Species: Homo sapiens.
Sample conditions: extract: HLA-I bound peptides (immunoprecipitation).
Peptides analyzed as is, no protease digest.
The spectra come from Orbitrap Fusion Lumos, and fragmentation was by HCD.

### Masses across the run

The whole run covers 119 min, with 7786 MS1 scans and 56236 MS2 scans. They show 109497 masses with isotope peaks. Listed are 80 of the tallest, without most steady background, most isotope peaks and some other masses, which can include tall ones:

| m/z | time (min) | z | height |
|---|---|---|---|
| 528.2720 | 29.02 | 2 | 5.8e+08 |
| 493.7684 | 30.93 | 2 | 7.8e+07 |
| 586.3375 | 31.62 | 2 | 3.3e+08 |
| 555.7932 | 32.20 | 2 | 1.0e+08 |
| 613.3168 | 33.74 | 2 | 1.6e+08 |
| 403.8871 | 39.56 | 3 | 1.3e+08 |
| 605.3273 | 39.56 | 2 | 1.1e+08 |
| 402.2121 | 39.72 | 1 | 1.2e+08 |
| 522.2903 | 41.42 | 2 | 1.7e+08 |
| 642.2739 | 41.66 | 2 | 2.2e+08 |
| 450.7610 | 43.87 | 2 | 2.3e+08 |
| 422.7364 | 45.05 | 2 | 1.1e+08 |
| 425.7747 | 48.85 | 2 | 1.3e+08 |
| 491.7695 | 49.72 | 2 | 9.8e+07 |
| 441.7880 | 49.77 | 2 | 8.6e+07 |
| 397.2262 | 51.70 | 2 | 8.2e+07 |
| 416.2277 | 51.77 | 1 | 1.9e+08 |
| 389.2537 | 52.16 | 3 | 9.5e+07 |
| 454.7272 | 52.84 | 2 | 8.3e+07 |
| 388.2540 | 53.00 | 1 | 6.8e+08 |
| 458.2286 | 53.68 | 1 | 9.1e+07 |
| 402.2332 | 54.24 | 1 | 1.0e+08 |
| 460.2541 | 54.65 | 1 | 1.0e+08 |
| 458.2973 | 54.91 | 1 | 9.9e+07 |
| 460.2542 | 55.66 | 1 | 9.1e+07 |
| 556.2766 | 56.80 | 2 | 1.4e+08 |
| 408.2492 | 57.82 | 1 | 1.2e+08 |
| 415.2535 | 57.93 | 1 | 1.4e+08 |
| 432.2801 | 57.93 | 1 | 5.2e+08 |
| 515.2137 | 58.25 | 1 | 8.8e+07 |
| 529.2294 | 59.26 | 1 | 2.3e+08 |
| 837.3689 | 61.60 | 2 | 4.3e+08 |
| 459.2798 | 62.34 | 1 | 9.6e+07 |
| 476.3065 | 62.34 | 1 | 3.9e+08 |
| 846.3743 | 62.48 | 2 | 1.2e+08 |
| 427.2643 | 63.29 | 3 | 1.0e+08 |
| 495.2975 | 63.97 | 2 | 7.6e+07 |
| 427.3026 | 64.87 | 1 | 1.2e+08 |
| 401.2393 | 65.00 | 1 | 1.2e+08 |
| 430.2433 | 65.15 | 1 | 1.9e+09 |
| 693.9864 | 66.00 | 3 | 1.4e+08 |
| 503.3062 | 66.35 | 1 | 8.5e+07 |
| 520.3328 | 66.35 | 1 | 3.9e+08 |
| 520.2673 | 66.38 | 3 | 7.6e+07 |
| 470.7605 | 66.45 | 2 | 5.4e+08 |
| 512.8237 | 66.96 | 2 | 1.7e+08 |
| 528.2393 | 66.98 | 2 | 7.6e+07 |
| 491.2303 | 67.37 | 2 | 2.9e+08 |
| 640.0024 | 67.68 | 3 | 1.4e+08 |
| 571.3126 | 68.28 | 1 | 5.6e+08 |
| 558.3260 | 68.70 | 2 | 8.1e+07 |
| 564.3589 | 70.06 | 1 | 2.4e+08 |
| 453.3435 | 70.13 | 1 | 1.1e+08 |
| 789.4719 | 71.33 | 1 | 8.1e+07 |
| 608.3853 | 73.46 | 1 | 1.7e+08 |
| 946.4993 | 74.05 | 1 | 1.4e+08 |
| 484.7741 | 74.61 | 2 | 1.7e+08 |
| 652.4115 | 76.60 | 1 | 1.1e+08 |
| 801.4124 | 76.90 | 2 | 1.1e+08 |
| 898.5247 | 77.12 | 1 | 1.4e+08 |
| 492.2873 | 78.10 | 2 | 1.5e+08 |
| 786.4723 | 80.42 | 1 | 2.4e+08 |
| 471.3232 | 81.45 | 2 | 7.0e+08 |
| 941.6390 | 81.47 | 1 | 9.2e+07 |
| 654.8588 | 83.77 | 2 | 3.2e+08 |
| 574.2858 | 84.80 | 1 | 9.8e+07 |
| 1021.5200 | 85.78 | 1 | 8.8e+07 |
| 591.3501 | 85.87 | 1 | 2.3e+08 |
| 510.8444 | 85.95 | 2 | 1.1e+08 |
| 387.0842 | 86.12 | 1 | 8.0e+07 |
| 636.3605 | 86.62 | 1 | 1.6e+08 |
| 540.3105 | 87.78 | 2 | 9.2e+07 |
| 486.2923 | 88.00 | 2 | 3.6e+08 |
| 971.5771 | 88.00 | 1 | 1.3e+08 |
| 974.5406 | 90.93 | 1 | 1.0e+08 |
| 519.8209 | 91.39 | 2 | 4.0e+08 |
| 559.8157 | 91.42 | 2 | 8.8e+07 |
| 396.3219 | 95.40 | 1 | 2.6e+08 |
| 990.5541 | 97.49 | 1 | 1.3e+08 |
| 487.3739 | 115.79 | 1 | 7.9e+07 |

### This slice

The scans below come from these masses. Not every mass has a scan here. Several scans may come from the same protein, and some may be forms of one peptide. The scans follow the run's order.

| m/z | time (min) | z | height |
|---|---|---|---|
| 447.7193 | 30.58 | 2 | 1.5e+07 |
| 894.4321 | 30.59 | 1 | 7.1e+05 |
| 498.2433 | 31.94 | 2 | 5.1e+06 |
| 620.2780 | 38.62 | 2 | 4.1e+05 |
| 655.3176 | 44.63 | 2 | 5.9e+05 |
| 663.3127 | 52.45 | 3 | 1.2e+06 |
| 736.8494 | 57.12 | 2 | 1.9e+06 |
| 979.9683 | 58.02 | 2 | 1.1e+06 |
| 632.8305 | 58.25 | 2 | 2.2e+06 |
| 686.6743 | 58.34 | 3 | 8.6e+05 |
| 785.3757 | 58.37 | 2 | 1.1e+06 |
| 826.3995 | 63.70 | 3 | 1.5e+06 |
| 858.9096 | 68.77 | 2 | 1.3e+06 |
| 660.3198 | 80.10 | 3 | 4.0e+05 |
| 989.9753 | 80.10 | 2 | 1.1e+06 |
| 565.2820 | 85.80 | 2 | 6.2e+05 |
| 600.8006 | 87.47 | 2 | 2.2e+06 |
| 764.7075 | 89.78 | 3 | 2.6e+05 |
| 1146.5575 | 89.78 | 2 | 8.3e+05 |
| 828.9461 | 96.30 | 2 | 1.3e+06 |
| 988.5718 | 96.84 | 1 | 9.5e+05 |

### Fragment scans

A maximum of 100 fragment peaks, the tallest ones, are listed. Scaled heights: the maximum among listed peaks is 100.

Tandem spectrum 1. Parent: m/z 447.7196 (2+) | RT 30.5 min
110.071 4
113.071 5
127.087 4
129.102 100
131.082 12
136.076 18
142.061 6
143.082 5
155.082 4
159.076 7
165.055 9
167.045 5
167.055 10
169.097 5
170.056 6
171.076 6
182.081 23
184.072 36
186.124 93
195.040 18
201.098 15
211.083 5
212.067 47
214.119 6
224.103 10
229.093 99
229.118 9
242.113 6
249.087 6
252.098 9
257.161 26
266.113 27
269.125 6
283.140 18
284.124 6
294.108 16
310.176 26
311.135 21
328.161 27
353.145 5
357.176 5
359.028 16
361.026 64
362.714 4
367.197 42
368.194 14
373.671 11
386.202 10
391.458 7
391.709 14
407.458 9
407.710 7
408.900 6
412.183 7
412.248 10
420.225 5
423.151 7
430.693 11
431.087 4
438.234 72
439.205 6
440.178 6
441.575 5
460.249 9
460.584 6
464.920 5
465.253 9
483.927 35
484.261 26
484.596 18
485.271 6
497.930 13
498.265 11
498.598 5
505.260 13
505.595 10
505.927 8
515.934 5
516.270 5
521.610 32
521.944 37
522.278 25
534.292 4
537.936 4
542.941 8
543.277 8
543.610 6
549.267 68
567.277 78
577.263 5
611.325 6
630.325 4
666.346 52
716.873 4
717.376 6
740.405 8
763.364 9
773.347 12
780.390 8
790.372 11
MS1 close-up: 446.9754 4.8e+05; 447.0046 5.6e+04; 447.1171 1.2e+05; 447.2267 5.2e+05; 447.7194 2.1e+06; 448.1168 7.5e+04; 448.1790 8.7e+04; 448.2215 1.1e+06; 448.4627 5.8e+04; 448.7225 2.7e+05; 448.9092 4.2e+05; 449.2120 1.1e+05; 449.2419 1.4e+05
Potential peptides:
1) NNVEAGKY (99%)
Marked peaks: 136.076 (immonium Y); 182.081 (y1); 201.098 (a2); 211.083 (b2-H2O); 212.067 (b2-NH3); 229.093 (b2); 257.161 (internal-AGK); 310.176 (y2); 311.135 (b3-NH3); 328.161 (b3); 357.176 (internal-VEAG); 367.197 (y3); 386.202 (internal-EAGK); 420.225 (y4-H2O); 438.234 (y4); 439.205 (precursor-NH3++); 440.178 (b4-NH3); 549.267 (y5-H2O); 567.277 (y5); 666.346 (y6); 763.364 (y7-NH3); 780.390 (y7)

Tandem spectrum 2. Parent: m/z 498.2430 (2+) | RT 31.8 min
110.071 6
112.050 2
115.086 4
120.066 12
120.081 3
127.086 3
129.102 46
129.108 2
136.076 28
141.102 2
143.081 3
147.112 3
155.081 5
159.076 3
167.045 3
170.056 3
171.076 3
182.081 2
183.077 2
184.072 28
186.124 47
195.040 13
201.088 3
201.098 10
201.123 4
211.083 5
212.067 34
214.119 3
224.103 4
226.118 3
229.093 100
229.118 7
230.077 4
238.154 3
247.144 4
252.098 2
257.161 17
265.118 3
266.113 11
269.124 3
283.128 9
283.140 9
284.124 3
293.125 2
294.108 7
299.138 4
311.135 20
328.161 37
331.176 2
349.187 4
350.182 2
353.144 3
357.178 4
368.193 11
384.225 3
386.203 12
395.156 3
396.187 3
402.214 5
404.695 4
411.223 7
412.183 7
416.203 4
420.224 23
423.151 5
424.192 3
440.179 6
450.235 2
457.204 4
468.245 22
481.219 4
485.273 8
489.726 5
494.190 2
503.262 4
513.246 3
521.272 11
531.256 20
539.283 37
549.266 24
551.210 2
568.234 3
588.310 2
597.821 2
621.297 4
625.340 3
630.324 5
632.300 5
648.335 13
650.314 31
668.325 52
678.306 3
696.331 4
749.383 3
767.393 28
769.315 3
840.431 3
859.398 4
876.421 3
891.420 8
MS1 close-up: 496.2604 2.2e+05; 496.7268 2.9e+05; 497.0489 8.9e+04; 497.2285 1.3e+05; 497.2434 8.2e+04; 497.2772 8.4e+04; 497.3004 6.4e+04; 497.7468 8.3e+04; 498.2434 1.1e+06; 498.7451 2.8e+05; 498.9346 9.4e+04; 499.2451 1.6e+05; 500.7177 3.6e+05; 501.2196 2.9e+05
Against scan 1, the neutral mass is about 101.05 Da heavier. Shared peaks include scan 1's b2 and b3. Moved by the same mass: scan 1's y1 to 283.128 (y2 here), y2 to 411.223 (y3 here), y3 to 468.245 (y4 here), y4 to 539.283 (y5 here), y5 to 668.325 (y6 here).
Potential peptides:
1) NNVEAGKYT (99%)
Marked peaks: 120.066 (y1); 136.076 (immonium Y); 183.077 (internal-EA-H2O); 186.124 (internal-GK); 201.088 (internal-EA); 201.098 (a2); 201.123 (internal-VE-CO); 211.083 (b2-H2O); 212.067 (b2-NH3); 214.119 (internal-NV); 229.093 (b2); 229.118 (internal-VE); 257.161 (internal-AGK); 265.118 (y2-H2O); 283.128 (y2); 311.135 (b3-NH3); 328.161 (b3); 349.187 (internal-GKY); 357.178 (internal-VEAG); 386.203 (internal-EAGK); 411.223 (y3); 420.224 (internal-AGKY); 440.179 (b4-NH3); 450.235 (y4-H2O); 457.204 (b4); 468.245 (y4); 489.726 (precursor-NH3++); 521.272 (y5-H2O); 539.283 (y5); 568.234 (b6-NH3); 650.314 (y6-H2O); 668.325 (y6); 696.331 (b7-NH3); 749.383 (y7-H2O); 767.393 (y7); 859.398 (b8-NH3); 876.421 (b8)

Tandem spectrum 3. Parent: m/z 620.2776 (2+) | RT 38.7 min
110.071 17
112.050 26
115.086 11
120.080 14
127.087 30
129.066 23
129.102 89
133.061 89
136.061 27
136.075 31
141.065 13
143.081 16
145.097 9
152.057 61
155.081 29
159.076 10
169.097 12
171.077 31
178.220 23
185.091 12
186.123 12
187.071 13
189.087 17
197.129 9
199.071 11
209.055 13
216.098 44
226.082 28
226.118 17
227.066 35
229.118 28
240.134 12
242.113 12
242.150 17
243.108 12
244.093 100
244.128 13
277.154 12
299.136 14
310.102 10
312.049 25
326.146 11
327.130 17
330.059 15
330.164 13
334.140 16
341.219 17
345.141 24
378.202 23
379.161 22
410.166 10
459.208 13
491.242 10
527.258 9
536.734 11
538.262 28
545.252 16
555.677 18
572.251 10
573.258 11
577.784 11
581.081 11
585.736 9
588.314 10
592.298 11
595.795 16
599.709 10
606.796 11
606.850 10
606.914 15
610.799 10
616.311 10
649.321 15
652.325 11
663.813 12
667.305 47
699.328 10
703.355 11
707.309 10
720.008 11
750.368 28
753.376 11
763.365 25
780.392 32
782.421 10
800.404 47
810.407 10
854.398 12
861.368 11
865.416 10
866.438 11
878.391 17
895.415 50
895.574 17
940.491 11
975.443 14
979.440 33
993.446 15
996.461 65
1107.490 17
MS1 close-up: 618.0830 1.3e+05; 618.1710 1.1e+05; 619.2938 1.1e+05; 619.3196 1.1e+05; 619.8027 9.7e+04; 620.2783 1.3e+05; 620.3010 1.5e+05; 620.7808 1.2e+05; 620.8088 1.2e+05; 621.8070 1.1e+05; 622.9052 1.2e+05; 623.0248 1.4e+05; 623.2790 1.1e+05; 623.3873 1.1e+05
Potential peptides:
1) DQTDLEKYNN (99%)
Marked peaks: 133.061 (y1); 136.075 (immonium Y); 216.098 (a2); 226.082 (b2-H2O); 227.066 (b2-NH3); 244.093 (b2); 327.130 (b3-H2O); 330.164 (internal-TDL); 345.141 (b3); 410.166 (y3); 459.208 (internal-TDLE); 538.262 (y4); 667.305 (y5); 763.365 (y6-NH3); 780.392 (y6); 878.391 (y7-NH3); 895.415 (y7); 975.443 (b8-H2O); 979.440 (y8-NH3); 993.446 (b8); 996.461 (y8); 1107.490 (b9)

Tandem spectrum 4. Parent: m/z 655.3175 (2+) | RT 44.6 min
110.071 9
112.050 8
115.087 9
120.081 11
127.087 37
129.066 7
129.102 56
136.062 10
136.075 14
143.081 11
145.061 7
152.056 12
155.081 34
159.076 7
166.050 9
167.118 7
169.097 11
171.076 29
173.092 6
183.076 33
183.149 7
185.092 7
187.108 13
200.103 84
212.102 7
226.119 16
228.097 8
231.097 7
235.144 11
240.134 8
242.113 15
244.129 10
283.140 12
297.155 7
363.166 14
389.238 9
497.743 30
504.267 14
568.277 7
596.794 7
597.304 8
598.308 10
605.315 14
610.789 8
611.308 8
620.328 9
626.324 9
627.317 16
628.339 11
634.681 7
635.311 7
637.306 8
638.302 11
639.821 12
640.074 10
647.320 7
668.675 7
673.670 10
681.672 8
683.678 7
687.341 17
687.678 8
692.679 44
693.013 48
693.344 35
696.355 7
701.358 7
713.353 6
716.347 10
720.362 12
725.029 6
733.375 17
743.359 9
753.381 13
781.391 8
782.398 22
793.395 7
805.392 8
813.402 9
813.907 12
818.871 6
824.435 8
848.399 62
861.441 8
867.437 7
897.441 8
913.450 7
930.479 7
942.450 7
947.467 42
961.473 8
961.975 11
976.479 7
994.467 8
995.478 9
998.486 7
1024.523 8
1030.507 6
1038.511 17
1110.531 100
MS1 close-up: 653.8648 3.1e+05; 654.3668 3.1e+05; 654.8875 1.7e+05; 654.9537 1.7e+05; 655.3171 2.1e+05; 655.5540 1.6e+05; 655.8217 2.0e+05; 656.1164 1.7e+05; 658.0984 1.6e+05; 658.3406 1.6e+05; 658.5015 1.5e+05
Potential peptides:
1) AQYVDQTDLEK (99%)
Marked peaks: 129.102 (y1-H2O); 136.075 (immonium Y); 183.076 (b2-NH3); 200.103 (b2); 363.166 (b3); 389.238 (y3); 504.267 (y4); 605.315 (y5); 610.789 (y10-H2O++); 716.347 (y6-NH3); 733.375 (y6); 848.399 (y7); 947.467 (y8); 1110.531 (y9)

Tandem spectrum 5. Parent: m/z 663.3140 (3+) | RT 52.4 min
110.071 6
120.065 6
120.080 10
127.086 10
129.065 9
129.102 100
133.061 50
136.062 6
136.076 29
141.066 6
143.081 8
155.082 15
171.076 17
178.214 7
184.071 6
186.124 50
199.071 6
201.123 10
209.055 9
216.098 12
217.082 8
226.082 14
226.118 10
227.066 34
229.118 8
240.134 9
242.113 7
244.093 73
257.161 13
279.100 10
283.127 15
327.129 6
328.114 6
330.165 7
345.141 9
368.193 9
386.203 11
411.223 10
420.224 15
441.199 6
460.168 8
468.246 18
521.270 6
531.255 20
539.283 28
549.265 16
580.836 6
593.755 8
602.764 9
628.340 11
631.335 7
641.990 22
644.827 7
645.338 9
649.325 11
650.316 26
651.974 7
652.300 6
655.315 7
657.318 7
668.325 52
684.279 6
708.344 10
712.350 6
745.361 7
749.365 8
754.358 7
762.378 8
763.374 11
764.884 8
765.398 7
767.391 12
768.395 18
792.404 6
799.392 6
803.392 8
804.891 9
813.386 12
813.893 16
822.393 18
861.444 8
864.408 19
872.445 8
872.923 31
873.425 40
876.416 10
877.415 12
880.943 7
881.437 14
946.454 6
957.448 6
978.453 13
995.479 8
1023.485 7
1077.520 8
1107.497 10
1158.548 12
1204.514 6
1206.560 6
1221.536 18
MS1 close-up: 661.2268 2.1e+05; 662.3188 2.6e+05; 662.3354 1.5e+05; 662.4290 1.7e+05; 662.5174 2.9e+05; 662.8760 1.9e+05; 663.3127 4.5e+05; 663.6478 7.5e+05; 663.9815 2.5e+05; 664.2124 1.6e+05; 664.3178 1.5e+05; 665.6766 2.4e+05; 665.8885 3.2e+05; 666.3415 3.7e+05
Against scan 3, this peptide measures about 748.38 Da heavier. Recurring here: that scan's b2, b3 and b9. Moved by the same mass: scan 3's y1 to 881.437 (y8 here), y3 to 1158.548 (y10 here).
Potential peptides:
1) DQTDLEKYNNVEAGKYT (99%)
Marked peaks: 120.065 (y1); 129.065 (internal-AG); 136.076 (immonium Y); 186.124 (internal-GK); 199.071 (internal-TD-H2O); 201.123 (internal-DL-CO); 216.098 (a2); 217.082 (internal-TD); 226.082 (b2-H2O); 227.066 (b2-NH3); 229.118 (internal-DL); 244.093 (b2); 257.161 (internal-AGK); 283.127 (y2); 327.129 (b3-H2O); 328.114 (b3-NH3); 330.165 (internal-TDL); 345.141 (b3); 386.203 (internal-EAGK); 411.223 (y3); 420.224 (internal-AGKY); 460.168 (b4); 468.246 (y4); 521.270 (y5-H2O); 539.283 (y5); 602.764 (b10-NH3++); 650.316 (y6-H2O); 652.300 (b11-NH3++); 668.325 (y6); 684.279 (b6-H2O); 708.344 (y12++); 764.884 (y13++); 767.391 (y7); 813.386 (y14-H2O++); 813.893 (y14-NH3++); 822.393 (y14++); 864.408 (y8-NH3); 872.923 (y15++); 873.425 (y15++ isotope); 881.437 (y8); 978.453 (y9-NH3); 995.479 (y9); 1107.497 (b9); 1158.548 (y10); 1204.514 (b10-NH3); 1221.536 (b10)

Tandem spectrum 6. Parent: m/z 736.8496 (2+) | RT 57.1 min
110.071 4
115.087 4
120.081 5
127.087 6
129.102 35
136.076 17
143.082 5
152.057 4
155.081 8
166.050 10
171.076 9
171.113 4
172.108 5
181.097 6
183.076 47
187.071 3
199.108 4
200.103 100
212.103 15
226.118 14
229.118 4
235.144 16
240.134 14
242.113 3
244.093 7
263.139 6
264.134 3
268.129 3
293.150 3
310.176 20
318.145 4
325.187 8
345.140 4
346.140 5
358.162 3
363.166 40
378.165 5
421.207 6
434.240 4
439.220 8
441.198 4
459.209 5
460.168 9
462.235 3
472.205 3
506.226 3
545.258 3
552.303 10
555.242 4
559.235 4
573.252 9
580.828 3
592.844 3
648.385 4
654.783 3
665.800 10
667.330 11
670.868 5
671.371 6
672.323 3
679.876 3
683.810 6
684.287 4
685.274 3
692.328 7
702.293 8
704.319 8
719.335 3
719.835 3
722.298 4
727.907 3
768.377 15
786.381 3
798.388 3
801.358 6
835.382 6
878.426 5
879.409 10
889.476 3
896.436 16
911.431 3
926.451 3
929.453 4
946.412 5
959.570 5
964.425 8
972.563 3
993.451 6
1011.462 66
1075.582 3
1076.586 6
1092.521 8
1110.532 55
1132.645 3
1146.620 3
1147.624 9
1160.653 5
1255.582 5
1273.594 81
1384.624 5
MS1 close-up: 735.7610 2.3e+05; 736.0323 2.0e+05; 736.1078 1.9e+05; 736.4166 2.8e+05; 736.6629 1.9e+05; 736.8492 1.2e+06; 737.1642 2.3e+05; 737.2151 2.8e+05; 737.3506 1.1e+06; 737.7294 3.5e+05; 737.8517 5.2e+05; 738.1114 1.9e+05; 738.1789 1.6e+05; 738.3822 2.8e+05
Against scan 4, the neutral mass is about 163.06 Da heavier. The peaks in common include that scan's b2 and b3. Shifted by that mass: scan 4's y3 to 552.303 (y4 here), y4 to 667.330 (y5 here), y5 to 768.377 (y6 here), y6 to 896.436 (y7 here), y7 to 1011.462 (y8 here).
Potential peptides:
1) AQYVDQTDLEKY (99%)
Marked peaks: 136.076 (immonium Y); 172.108 (a2); 183.076 (b2-NH3); 200.103 (b2); 229.118 (internal-DL); 235.144 (internal-YV-CO); 244.093 (internal-DQ); 263.139 (internal-YV); 293.150 (y2-NH3); 310.176 (y2); 345.140 (internal-DQT); 346.140 (b3-NH3); 358.162 (internal-DLE); 363.166 (b3); 378.165 (internal-YVD); 421.207 (y3-H2O); 434.240 (a4); 439.220 (y3); 459.209 (internal-TDLE); 460.168 (internal-DQTD); 462.235 (b4); 506.226 (internal-QYVD); 552.303 (y4); 667.330 (y5); 692.328 (y11-H2O++); 768.377 (y6); 878.426 (y7-H2O); 879.409 (y7-NH3); 896.436 (y7); 993.451 (y8-H2O); 1011.462 (y8); 1092.521 (y9-H2O); 1110.532 (y9); 1255.582 (y10-H2O); 1273.594 (y10); 1384.624 (y11-NH3)

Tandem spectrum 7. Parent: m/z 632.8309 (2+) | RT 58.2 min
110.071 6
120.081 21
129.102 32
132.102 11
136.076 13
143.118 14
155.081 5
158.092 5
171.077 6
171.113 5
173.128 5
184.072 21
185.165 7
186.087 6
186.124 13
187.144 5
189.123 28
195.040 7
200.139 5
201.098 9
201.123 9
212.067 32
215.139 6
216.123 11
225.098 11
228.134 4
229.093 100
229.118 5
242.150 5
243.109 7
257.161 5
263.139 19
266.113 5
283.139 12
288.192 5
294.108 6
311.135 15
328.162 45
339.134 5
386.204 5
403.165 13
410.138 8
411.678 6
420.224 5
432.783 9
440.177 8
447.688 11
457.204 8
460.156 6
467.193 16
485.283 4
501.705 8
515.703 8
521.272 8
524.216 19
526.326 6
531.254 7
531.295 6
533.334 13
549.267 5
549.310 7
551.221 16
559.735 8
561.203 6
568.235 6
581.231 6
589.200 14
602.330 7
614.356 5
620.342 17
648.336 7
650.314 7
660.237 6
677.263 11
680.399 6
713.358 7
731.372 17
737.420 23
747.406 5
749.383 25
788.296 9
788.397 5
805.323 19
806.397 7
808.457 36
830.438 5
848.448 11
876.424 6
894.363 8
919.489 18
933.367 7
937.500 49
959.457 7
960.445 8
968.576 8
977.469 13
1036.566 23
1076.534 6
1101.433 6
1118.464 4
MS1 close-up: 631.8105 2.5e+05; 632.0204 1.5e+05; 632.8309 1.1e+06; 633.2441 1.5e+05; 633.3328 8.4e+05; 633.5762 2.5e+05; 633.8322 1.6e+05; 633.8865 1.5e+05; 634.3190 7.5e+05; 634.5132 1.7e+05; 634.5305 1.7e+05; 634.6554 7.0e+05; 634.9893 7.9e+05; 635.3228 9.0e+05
Relative to scan 2, this peptide measures about 269.18 Da heavier. Shared peaks include scan 2's b2, b3, b4 and b8. Shifted by that mass: scan 2's y3 to 680.399 (y6 here), y4 to 737.420 (y7 here), y5 to 808.457 (y8 here), y6 to 937.500 (y9 here), y7 to 1036.566 (y10 here).
Potential peptides:
1) NNVEAGKYTVGL (99%)
Marked peaks: 132.102 (y1); 136.076 (immonium Y); 171.113 (y2-H2O); 173.128 (internal-TV-CO); 186.124 (internal-GK); 189.123 (y2); 201.098 (a2); 201.123 (internal-TV); 212.067 (b2-NH3); 229.093 (b2); 229.118 (internal-VE); 257.161 (internal-AGK); 288.192 (y3); 311.135 (b3-NH3); 328.162 (b3); 386.204 (internal-EAGK); 420.224 (internal-AGKY); 440.177 (b4-NH3); 457.204 (b4); 568.235 (b6-NH3); 680.399 (y6); 713.358 (b7); 737.420 (y7); 808.457 (y8); 876.424 (b8); 919.489 (y9-H2O); 937.500 (y9); 959.457 (b9-H2O); 960.445 (b9-NH3); 977.469 (b9); 1036.566 (y10); 1076.534 (b10)

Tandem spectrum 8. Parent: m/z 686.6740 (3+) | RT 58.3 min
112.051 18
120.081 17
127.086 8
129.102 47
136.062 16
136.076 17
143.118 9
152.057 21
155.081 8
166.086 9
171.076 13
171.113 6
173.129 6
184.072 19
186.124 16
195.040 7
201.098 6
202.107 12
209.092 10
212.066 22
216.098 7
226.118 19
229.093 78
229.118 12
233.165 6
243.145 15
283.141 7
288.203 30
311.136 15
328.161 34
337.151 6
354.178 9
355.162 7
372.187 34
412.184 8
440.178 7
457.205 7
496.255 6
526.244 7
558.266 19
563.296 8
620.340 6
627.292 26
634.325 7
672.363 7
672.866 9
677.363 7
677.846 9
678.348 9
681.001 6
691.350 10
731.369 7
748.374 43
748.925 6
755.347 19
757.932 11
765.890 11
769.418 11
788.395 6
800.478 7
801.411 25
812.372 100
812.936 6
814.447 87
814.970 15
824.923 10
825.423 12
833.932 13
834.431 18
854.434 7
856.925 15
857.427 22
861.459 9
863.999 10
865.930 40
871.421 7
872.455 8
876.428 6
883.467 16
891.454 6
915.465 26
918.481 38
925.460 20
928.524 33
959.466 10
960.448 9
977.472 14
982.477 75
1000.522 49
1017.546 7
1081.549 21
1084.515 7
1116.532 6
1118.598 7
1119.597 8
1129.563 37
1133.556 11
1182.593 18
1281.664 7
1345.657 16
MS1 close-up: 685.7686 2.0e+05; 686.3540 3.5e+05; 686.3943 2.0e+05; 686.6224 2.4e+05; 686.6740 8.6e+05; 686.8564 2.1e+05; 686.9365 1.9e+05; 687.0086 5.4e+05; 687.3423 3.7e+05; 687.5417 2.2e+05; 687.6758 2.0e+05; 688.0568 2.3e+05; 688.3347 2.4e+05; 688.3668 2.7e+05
Against scan 7, the neutral mass is about 793.35 Da heavier. Shared peaks include scan 7's b2, b3, b4, b8 and b9. Moved by the same mass: that scan's y1 to 925.460 (y8 here), y2 to 982.477 (y9 here), y3 to 1081.549 (y10 here).
Potential peptides:
1) NNVEAGKYTVGLGQTRM[+15.9949]GF (99%)
Marked peaks: 120.081 (immonium F); 136.076 (immonium Y); 143.118 (internal-GL-CO); 166.086 (y1); 171.113 (internal-GL); 186.124 (internal-GK); 201.098 (a2); 212.066 (b2-NH3); 229.093 (b2); 229.118 (internal-VE); 311.136 (b3-NH3); 328.161 (b3); 440.178 (b4-NH3); 457.205 (b4); 526.244 (y4); 563.296 (y5-CH4SO); 627.292 (y5); 681.001 (precursor-NH3+++); 691.350 (y6-CH4SO); 748.374 (y7-CH4SO); 755.347 (y6); 765.890 (y14++); 801.411 (y15++); 812.372 (y7); 833.932 (y16-CH4SO++); 834.431 (y16-CH4SO++ isotope); 856.925 (y16-H2O++); 857.427 (y16-H2O++ isotope); 861.459 (y8-CH4SO); 865.930 (y16++); 876.428 (b8); 883.467 (y17-CH4SO++); 915.465 (y17++); 918.481 (y9-CH4SO); 925.460 (y8); 959.466 (b9-H2O); 960.448 (b9-NH3); 977.472 (b9); 982.477 (y9); 1017.546 (y10-CH4SO); 1081.549 (y10); 1116.532 (b11-NH3); 1118.598 (y11-CH4SO); 1119.597 (y11-CH4SO isotope); 1133.556 (b11); 1182.593 (y11); 1281.664 (y12-CH4SO); 1345.657 (y12)

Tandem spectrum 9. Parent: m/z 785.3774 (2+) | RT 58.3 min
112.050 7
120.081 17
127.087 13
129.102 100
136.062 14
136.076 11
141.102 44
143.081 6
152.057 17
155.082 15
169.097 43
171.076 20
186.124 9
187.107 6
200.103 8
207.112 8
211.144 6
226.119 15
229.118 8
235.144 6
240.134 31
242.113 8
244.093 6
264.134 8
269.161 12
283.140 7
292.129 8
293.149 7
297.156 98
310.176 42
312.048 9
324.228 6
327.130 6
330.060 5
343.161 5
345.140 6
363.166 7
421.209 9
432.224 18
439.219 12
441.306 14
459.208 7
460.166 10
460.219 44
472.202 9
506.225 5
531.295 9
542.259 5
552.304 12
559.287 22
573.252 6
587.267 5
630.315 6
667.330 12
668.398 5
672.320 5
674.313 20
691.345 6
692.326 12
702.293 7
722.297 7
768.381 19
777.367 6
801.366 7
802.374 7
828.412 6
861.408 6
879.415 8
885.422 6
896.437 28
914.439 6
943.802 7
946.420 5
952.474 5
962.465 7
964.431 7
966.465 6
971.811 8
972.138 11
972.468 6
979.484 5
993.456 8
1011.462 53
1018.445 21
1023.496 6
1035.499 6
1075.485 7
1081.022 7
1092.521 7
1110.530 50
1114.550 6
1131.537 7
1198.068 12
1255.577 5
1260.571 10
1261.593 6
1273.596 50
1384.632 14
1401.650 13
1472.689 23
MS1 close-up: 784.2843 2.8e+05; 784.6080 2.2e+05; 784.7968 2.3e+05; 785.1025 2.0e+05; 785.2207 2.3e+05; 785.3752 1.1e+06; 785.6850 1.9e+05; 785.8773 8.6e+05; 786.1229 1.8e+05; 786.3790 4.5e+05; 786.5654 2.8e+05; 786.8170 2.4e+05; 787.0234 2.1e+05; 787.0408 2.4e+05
Compared with scan 6, this peptide measures about 97.06 Da heavier. Recurring here: scan 6's y3, y4, y5, y6, y7, y8, y9 and y10. Moved by the same mass: scan 6's b2 to 297.156 (b3 here), b3 to 460.219 (b4 here), b4 to 559.287 (b5 here).
Potential peptides:
1) PAQYVDQTDLEKY (99%)
Marked peaks: 136.076 (immonium Y); 141.102 (a2); 169.097 (b2); 200.103 (internal-AQ); 229.118 (internal-DL); 244.093 (internal-DQ); 264.134 (internal-QY-CO); 269.161 (a3); 292.129 (internal-QY); 293.149 (y2-NH3); 297.156 (b3); 310.176 (y2); 327.130 (internal-DQT-H2O); 343.161 (internal-VDQ); 345.140 (internal-DQT); 363.166 (internal-AQY); 421.209 (y3-H2O); 432.224 (a4); 439.219 (y3); 459.208 (internal-TDLE); 460.166 (internal-DQTD); 460.219 (b4); 506.225 (internal-QYVD); 531.295 (a5); 542.259 (b5-NH3); 552.304 (y4); 559.287 (b5); 667.330 (y5); 674.313 (b6); 692.326 (y11-H2O++); 768.381 (y6); 802.374 (b7); 879.415 (y7-NH3); 896.437 (y7); 993.456 (y8-H2O); 1011.462 (y8); 1018.445 (b9); 1092.521 (y9-H2O); 1110.530 (y9); 1131.537 (b10); 1255.577 (y10-H2O); 1260.571 (b11); 1273.596 (y10); 1384.632 (y11-NH3); 1401.650 (y11); 1472.689 (y12)

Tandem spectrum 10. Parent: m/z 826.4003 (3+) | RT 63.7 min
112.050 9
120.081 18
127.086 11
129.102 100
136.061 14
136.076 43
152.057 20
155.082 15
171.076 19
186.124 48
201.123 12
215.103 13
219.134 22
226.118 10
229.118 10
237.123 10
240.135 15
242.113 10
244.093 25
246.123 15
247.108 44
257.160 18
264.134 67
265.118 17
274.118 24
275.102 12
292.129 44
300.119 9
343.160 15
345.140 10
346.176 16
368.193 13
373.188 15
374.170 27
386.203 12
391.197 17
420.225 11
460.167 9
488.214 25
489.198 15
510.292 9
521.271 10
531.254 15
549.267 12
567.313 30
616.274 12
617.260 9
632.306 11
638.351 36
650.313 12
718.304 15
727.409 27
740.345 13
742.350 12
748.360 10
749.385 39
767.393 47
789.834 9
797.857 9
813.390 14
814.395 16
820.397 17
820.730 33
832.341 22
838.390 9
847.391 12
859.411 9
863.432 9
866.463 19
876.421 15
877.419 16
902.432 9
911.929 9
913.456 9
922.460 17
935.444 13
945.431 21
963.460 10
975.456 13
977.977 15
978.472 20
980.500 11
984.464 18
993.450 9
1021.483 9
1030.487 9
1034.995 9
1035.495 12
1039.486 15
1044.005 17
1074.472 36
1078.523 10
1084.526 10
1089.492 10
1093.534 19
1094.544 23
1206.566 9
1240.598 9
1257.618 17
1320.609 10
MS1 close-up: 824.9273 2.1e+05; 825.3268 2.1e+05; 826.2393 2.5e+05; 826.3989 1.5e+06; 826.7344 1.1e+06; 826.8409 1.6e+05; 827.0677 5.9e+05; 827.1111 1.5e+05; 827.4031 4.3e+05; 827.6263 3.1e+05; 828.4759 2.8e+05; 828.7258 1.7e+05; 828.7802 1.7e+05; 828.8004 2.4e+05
Potential peptides:
1) QYVDQTDLEKYNNVEAGKYTV (99%)
Marked peaks: 136.076 (immonium Y); 186.124 (internal-GK); 201.123 (y2-H2O); 215.103 (internal-VD); 219.134 (y2); 229.118 (internal-DL); 237.123 (internal-YT-CO); 244.093 (internal-DQ); 247.108 (internal-YT-H2O); 257.160 (internal-AGK); 264.134 (a2); 265.118 (internal-YT); 274.118 (b2-H2O); 275.102 (b2-NH3); 292.129 (b2); 343.160 (internal-VDQ); 345.140 (internal-DQT); 373.188 (b3-H2O); 374.170 (b3-NH3); 386.203 (internal-EAGK); 391.197 (b3); 420.225 (internal-AGKY); 460.167 (internal-DQTD); 488.214 (b4-H2O); 489.198 (b4-NH3); 510.292 (y4); 567.313 (y5); 616.274 (b5-H2O); 617.260 (b5-NH3); 638.351 (y6); 718.304 (b6-NH3); 740.345 (b12-H2O++); 749.385 (y7-H2O); 767.393 (y7); 797.857 (b13-NH3++); 820.397 (precursor-H2O+++); 820.730 (precursor-NH3+++); 832.341 (b7-H2O); 847.391 (b14-NH3++); 866.463 (y8); 913.456 (y16-H2O++); 922.460 (y16++); 945.431 (b8-H2O); 975.456 (b17-H2O++); 977.977 (y17-NH3++); 978.472 (y17-NH3++ isotope); 980.500 (y9); 1034.995 (y18-H2O++); 1035.495 (y18-NH3++); 1039.486 (b18-H2O++); 1044.005 (y18++); 1074.472 (b9-H2O); 1084.526 (y19-H2O++); 1093.534 (y19++); 1094.544 (y10); 1257.618 (y11)

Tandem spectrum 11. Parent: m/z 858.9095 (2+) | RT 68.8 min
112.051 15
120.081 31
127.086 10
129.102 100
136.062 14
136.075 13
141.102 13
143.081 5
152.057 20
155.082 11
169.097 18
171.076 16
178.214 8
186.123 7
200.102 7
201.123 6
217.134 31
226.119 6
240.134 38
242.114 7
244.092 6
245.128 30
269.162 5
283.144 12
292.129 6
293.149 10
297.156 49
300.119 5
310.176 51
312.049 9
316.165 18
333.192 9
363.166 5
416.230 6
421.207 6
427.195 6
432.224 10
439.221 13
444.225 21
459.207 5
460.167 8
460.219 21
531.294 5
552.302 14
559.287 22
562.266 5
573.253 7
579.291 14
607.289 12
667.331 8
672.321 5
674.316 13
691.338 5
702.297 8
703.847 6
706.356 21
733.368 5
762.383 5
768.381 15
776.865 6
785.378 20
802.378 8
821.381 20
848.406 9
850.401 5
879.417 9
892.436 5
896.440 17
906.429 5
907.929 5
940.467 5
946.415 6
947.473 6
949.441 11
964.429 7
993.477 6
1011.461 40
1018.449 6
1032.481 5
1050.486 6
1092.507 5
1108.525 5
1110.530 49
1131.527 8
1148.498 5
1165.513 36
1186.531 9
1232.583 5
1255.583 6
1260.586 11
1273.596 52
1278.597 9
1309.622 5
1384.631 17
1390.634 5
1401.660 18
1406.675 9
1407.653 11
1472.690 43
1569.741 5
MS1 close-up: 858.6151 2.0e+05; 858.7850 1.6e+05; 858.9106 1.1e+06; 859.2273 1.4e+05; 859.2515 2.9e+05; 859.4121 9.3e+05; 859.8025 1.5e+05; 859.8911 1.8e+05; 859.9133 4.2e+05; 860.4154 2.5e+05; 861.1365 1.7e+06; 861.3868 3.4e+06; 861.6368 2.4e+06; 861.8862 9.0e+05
Compared with scan 9, the neutral mass is about 147.06 Da heavier. The peaks in common include that scan's y5, y6, y7, y8, y9, y10, y11 and y12. Moved by the same mass: that scan's b2 to 316.165 (b3 here), b3 to 444.225 (b4 here), b4 to 607.289 (b5 here), b5 to 706.356 (b6 here), b6 to 821.381 (b7 here).
Potential peptides:
1) FPAQYVDQTDLEKY (99%)
Marked peaks: 120.081 (immonium F); 136.075 (immonium Y); 141.102 (internal-PA-CO); 169.097 (internal-PA); 200.102 (internal-AQ); 217.134 (a2); 244.092 (internal-DQ); 245.128 (b2); 292.129 (internal-QY); 293.149 (y2-NH3); 297.156 (internal-PAQ); 310.176 (y2); 316.165 (b3); 363.166 (internal-AQY); 416.230 (a4); 421.207 (y3-H2O); 427.195 (b4-NH3); 439.221 (y3); 444.225 (b4); 459.207 (internal-TDLE); 460.167 (internal-DQTD); 460.219 (internal-PAQY); 552.302 (y4); 559.287 (internal-PAQYV); 579.291 (a5); 607.289 (b5); 667.331 (y5); 674.316 (internal-PAQYVD); 706.356 (b6); 768.381 (y6); 776.865 (y13-NH3++); 785.378 (y13++); 821.381 (b7); 850.401 (precursor-NH3++); 879.417 (y7-NH3); 896.440 (y7); 949.441 (b8); 1011.461 (y8); 1032.481 (b9-H2O); 1050.486 (b9); 1092.507 (y9-H2O); 1110.530 (y9); 1148.498 (b10-NH3); 1165.513 (b10); 1255.583 (y10-H2O); 1260.586 (b11-H2O); 1273.596 (y10); 1278.597 (b11); 1384.631 (y11-NH3); 1401.660 (y11); 1407.653 (b12); 1472.690 (y12); 1569.741 (y13)

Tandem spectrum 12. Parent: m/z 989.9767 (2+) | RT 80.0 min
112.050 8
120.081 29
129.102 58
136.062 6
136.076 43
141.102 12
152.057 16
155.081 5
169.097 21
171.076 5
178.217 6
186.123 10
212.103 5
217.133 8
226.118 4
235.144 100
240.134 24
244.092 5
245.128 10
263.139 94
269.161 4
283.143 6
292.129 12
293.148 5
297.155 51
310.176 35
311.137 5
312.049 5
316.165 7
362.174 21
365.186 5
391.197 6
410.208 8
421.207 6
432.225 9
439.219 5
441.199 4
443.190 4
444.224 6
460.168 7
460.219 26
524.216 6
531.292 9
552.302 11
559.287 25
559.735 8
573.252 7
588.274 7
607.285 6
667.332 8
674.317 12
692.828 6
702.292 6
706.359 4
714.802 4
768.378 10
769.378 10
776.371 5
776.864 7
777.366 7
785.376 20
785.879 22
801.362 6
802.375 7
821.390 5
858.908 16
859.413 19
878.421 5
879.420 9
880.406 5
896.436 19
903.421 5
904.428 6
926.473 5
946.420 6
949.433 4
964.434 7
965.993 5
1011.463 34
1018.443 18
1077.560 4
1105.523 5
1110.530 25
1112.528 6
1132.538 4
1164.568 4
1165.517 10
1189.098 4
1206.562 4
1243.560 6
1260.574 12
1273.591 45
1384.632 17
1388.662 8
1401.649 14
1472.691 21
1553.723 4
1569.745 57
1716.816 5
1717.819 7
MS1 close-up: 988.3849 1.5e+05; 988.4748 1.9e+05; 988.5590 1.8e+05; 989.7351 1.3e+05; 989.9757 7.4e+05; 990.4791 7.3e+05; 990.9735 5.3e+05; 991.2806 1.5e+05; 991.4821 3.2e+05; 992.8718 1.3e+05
Relative to scan 11, this peptide measures about 262.13 Da heavier. Shared peaks include that scan's y7, y8, y9, y10, y11, y12, y13 and y13++. Moved by the same mass: that scan's b4 to 706.359 (b6 here).
Potential peptides:
1) VYFPAQYVDQTDLEKY (99%)
Marked peaks: 120.081 (immonium F); 136.076 (immonium Y); 141.102 (internal-PA-CO); 169.097 (internal-PA); 235.144 (a2); 244.092 (internal-DQ); 245.128 (b2-H2O); 263.139 (b2); 283.143 (internal-YF-CO); 292.129 (internal-QY); 293.148 (y2-NH3); 297.155 (internal-PAQ); 310.176 (y2); 311.137 (internal-YF); 316.165 (internal-FPA); 391.197 (internal-QYV); 410.208 (b3); 421.207 (y3-H2O); 439.219 (y3); 444.224 (internal-FPAQ); 460.168 (internal-DQTD); 460.219 (internal-PAQY); 552.302 (y4); 559.287 (internal-PAQYV); 667.332 (y5); 674.317 (internal-PAQYVD); 706.359 (b6); 768.378 (y6); 776.371 (y13-H2O++); 776.864 (y13-NH3++); 777.366 (y13-NH3++ isotope); 785.376 (y13++); 785.879 (y13++ isotope); 858.908 (y14++); 859.413 (y14++ isotope); 878.421 (y7-H2O); 896.436 (y7); 1011.463 (y8); 1110.530 (y9); 1273.591 (y10); 1384.632 (y11-NH3); 1401.649 (y11); 1472.691 (y12); 1569.745 (y13); 1716.816 (y14); 1717.819 (y14 isotope)

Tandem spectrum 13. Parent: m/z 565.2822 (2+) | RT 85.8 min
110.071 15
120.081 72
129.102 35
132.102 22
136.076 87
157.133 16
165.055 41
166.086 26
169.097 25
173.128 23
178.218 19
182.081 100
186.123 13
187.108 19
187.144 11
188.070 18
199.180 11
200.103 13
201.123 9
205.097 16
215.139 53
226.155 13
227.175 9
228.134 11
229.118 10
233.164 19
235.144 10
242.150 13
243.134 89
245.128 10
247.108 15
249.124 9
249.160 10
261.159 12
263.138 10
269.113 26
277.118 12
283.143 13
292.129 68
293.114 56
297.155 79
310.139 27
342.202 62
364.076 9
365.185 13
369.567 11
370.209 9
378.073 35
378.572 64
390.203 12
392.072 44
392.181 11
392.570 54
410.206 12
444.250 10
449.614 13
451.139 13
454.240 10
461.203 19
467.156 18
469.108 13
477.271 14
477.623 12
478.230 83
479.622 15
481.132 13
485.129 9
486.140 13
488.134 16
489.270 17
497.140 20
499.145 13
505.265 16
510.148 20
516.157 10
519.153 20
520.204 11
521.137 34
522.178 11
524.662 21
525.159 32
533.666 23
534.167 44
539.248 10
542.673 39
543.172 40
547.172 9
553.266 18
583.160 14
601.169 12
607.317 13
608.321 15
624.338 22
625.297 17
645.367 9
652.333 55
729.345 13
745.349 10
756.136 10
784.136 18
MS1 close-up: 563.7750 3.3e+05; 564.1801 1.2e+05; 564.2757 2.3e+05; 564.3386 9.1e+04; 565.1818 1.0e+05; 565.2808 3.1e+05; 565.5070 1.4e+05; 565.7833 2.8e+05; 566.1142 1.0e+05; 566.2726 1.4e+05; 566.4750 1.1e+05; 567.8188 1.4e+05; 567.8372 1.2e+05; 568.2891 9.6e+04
Potential peptides:
1) LEVYFPAQY (99%)
Marked peaks: 120.081 (immonium F); 136.076 (immonium Y); 182.081 (y1); 215.139 (a2); 243.134 (b2); 292.129 (y2-H2O); 293.114 (y2-NH3); 297.155 (internal-PAQ); 310.139 (y2); 342.202 (b3); 392.181 (internal-EVY); 410.206 (internal-VYF); 461.203 (y4-NH3); 477.271 (a4); 478.230 (y4); 505.265 (b4); 539.248 (internal-EVYF); 624.338 (a5); 625.297 (y5); 652.333 (b5)

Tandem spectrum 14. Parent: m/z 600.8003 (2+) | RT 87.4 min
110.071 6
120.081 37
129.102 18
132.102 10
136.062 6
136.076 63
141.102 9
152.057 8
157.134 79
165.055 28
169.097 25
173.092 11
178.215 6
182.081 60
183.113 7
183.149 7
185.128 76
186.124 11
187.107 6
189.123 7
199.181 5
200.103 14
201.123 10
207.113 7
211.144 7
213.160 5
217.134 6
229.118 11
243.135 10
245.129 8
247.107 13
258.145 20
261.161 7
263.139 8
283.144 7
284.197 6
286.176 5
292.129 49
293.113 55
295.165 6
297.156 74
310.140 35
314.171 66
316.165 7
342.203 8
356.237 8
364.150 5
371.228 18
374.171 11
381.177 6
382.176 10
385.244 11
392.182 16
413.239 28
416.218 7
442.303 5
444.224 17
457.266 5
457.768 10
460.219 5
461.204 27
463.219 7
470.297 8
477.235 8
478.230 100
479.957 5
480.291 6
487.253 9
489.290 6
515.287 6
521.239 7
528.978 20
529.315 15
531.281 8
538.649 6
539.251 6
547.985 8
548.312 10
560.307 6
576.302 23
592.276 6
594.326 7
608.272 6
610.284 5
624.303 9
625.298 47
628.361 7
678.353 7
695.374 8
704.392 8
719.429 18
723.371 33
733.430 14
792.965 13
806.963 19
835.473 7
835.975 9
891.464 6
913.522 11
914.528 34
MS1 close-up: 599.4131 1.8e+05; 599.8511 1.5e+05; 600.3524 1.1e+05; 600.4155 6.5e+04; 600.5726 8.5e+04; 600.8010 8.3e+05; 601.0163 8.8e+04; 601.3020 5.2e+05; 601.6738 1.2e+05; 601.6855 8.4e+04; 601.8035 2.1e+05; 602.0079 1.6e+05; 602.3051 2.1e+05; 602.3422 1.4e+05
Against scan 13, the neutral mass is about 71.04 Da heavier. Shared peaks include scan 13's y1, y2, y4 and y5. Shifted by that mass: that scan's b2 to 314.171 (b3 here), b3 to 413.239 (b4 here), b4 to 576.302 (b5 here), b5 to 723.371 (b6 here).
Potential peptides:
1) ALEVYFPAQY (99%)
Marked peaks: 120.081 (immonium F); 136.076 (immonium Y); 141.102 (internal-PA-CO); 157.134 (a2); 169.097 (internal-PA); 182.081 (y1); 185.128 (b2); 200.103 (internal-AQ); 201.123 (internal-EV-CO); 217.134 (internal-FP-CO); 229.118 (internal-EV); 243.135 (internal-LE); 245.129 (internal-FP); 263.139 (internal-VY); 286.176 (a3); 292.129 (y2-H2O); 293.113 (y2-NH3); 297.156 (internal-PAQ); 310.140 (y2); 314.171 (b3); 316.165 (internal-FPA); 342.203 (internal-LEV); 364.150 (y3-NH3); 374.171 (internal-EVY-H2O); 381.177 (y3); 385.244 (a4); 392.182 (internal-EVY); 413.239 (b4); 444.224 (internal-FPAQ); 460.219 (y4-H2O); 461.204 (y4-NH3); 478.230 (y4); 539.251 (internal-EVYF); 576.302 (b5); 608.272 (y5-NH3); 625.298 (y5); 695.374 (a6); 723.371 (b6); 891.464 (b8)

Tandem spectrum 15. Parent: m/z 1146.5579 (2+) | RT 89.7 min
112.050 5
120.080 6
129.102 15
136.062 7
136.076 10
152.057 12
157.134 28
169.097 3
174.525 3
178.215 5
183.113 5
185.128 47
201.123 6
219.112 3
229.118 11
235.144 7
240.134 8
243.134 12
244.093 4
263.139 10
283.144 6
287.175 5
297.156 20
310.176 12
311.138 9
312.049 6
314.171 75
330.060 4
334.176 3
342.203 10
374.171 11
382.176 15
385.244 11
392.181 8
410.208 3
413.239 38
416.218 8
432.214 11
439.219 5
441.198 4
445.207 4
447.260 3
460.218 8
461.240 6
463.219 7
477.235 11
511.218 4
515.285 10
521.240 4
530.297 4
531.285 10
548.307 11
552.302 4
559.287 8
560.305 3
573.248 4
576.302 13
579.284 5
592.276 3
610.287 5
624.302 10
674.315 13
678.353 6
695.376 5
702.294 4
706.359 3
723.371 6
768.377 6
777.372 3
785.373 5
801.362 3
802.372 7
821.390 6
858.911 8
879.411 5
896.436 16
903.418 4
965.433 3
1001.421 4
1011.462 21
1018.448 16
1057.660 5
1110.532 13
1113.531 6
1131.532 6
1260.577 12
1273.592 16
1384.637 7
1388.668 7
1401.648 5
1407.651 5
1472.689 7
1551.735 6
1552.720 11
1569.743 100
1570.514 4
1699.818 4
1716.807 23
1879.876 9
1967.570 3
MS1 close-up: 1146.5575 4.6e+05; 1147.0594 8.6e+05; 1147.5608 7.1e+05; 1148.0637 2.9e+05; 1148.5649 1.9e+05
Relative to scan 12, this peptide measures about 313.16 Da heavier. Shared peaks include scan 12's y9, y10, y11, y12, y13, y13++, y14 and y14++. Moved by the same mass: scan 12's b2 to 576.302 (b5 here), b3 to 723.371 (b6 here).
Potential peptides:
1) ALEVYFPAQYVDQTDLEKY (99%)
Marked peaks: 120.080 (immonium F); 136.076 (immonium Y); 157.134 (a2); 169.097 (internal-PA); 185.128 (b2); 201.123 (internal-EV-CO); 229.118 (internal-EV); 235.144 (internal-VY-CO); 243.134 (internal-LE); 244.093 (internal-DQ); 263.139 (internal-VY); 283.144 (internal-YF-CO); 297.156 (internal-PAQ); 310.176 (y2); 311.138 (internal-YF); 314.171 (b3); 342.203 (internal-LEV); 374.171 (internal-EVY-H2O); 385.244 (a4); 392.181 (internal-EVY); 410.208 (internal-VYF); 413.239 (b4); 439.219 (y3); 460.218 (internal-PAQY); 548.307 (a5); 552.302 (y4); 559.287 (internal-PAQYV); 576.302 (b5); 674.315 (internal-PAQYVD); 695.376 (a6); 723.371 (b6); 768.377 (y6); 785.373 (y13++); 858.911 (y14++); 879.411 (y7-NH3); 896.436 (y7); 1011.462 (y8); 1110.532 (y9); 1273.592 (y10); 1384.637 (y11-NH3); 1401.648 (y11); 1472.689 (y12); 1551.735 (y13-H2O); 1552.720 (y13-NH3); 1569.743 (y13); 1716.807 (y14); 1879.876 (y15)

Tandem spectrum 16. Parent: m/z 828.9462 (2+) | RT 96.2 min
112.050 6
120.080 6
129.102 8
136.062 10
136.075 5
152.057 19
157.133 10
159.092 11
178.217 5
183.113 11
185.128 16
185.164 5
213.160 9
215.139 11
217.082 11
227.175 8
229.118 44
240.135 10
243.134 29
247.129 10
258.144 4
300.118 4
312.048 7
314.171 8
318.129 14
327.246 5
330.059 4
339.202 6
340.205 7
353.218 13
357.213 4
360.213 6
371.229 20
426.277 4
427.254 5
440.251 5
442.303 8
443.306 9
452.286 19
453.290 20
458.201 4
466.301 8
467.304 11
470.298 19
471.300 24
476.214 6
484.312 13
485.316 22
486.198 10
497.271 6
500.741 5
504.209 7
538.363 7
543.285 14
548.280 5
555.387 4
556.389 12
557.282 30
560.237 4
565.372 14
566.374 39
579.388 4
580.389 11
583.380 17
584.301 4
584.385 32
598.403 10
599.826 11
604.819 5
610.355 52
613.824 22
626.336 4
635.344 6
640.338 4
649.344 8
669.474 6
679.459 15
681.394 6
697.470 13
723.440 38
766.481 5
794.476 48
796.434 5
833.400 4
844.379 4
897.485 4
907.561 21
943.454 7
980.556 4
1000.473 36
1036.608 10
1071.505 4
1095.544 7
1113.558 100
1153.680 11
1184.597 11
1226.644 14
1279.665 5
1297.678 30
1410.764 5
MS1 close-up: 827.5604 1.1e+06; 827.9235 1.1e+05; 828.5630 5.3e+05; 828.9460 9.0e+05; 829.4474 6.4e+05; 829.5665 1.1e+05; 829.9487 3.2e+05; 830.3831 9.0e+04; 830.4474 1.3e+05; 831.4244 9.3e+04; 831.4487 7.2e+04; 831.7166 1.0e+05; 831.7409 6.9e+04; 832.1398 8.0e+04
Potential peptides:
1) TDTWPKDVGILALEV (99%)
Marked peaks: 159.092 (immonium W); 217.082 (b2); 229.118 (y2-H2O); 247.129 (y2); 300.118 (b3-H2O); 314.171 (internal-ALE); 318.129 (b3); 360.213 (y3); 427.254 (internal-LALE); 440.251 (internal-PKDV); 476.214 (a4); 486.198 (b4-H2O); 497.271 (internal-PKDVG); 500.741 (b9++); 504.209 (b4); 548.280 (b10-H2O++); 557.282 (b10++); 604.819 (b11-H2O++); 610.355 (internal-PKDVGI); 613.824 (b11++); 640.338 (b12-H2O++); 649.344 (b12++); 844.379 (b7); 943.454 (b8); 1000.473 (b9); 1095.544 (b10-H2O); 1113.558 (b10); 1153.680 (y11); 1226.644 (b11); 1279.665 (b12-H2O); 1297.678 (b12); 1410.764 (b13)

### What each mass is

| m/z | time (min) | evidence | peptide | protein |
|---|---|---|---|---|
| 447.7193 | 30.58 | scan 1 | NNVEAGKY | HMGCS2 |
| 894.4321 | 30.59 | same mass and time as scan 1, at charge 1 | NNVEAGKY | HMGCS2 |
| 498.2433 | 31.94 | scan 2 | NNVEAGKYT | HMGCS2 |
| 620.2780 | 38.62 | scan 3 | DQTDLEKYNN | HMGCS2 |
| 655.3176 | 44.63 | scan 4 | AQYVDQTDLEK | HMGCS2 |
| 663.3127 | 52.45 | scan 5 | DQTDLEKYNNVEAGKYT | HMGCS2 |
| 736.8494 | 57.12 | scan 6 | AQYVDQTDLEKY | HMGCS2 |
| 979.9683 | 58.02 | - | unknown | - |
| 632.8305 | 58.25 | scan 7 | NNVEAGKYTVGL | HMGCS2 |
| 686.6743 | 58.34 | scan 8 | NNVEAGKYTVGLGQTRM[+15.9949]GF | HMGCS2 |
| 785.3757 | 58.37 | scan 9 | PAQYVDQTDLEKY | HMGCS2 |
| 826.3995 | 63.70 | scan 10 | QYVDQTDLEKYNNVEAGKYTV | HMGCS2 |
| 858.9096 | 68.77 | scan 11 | FPAQYVDQTDLEKY | HMGCS2 |
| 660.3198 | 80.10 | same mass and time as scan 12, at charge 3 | VYFPAQYVDQTDLEKY | HMGCS2 |
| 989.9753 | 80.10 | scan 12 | VYFPAQYVDQTDLEKY | HMGCS2 |
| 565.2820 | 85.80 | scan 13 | LEVYFPAQY | HMGCS2 |
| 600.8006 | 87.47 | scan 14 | ALEVYFPAQY | HMGCS2 |
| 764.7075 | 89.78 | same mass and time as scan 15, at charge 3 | ALEVYFPAQYVDQTDLEKY | HMGCS2 |
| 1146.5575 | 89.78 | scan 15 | ALEVYFPAQYVDQTDLEKY | HMGCS2 |
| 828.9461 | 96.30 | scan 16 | TDTWPKDVGILALEV | HMGCS2 |
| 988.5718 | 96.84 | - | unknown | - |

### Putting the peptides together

- Scans 1, 2, 3, 4, 5, 6, 7, 8, 9, 10, 11, 12, 13, 14, 15 and 16: 16 peptides of Hydroxymethylglutaryl-CoA synthase, mitochondrial (HMGCS2, P54868). These scans cover residues 47-95 of its 508 residues.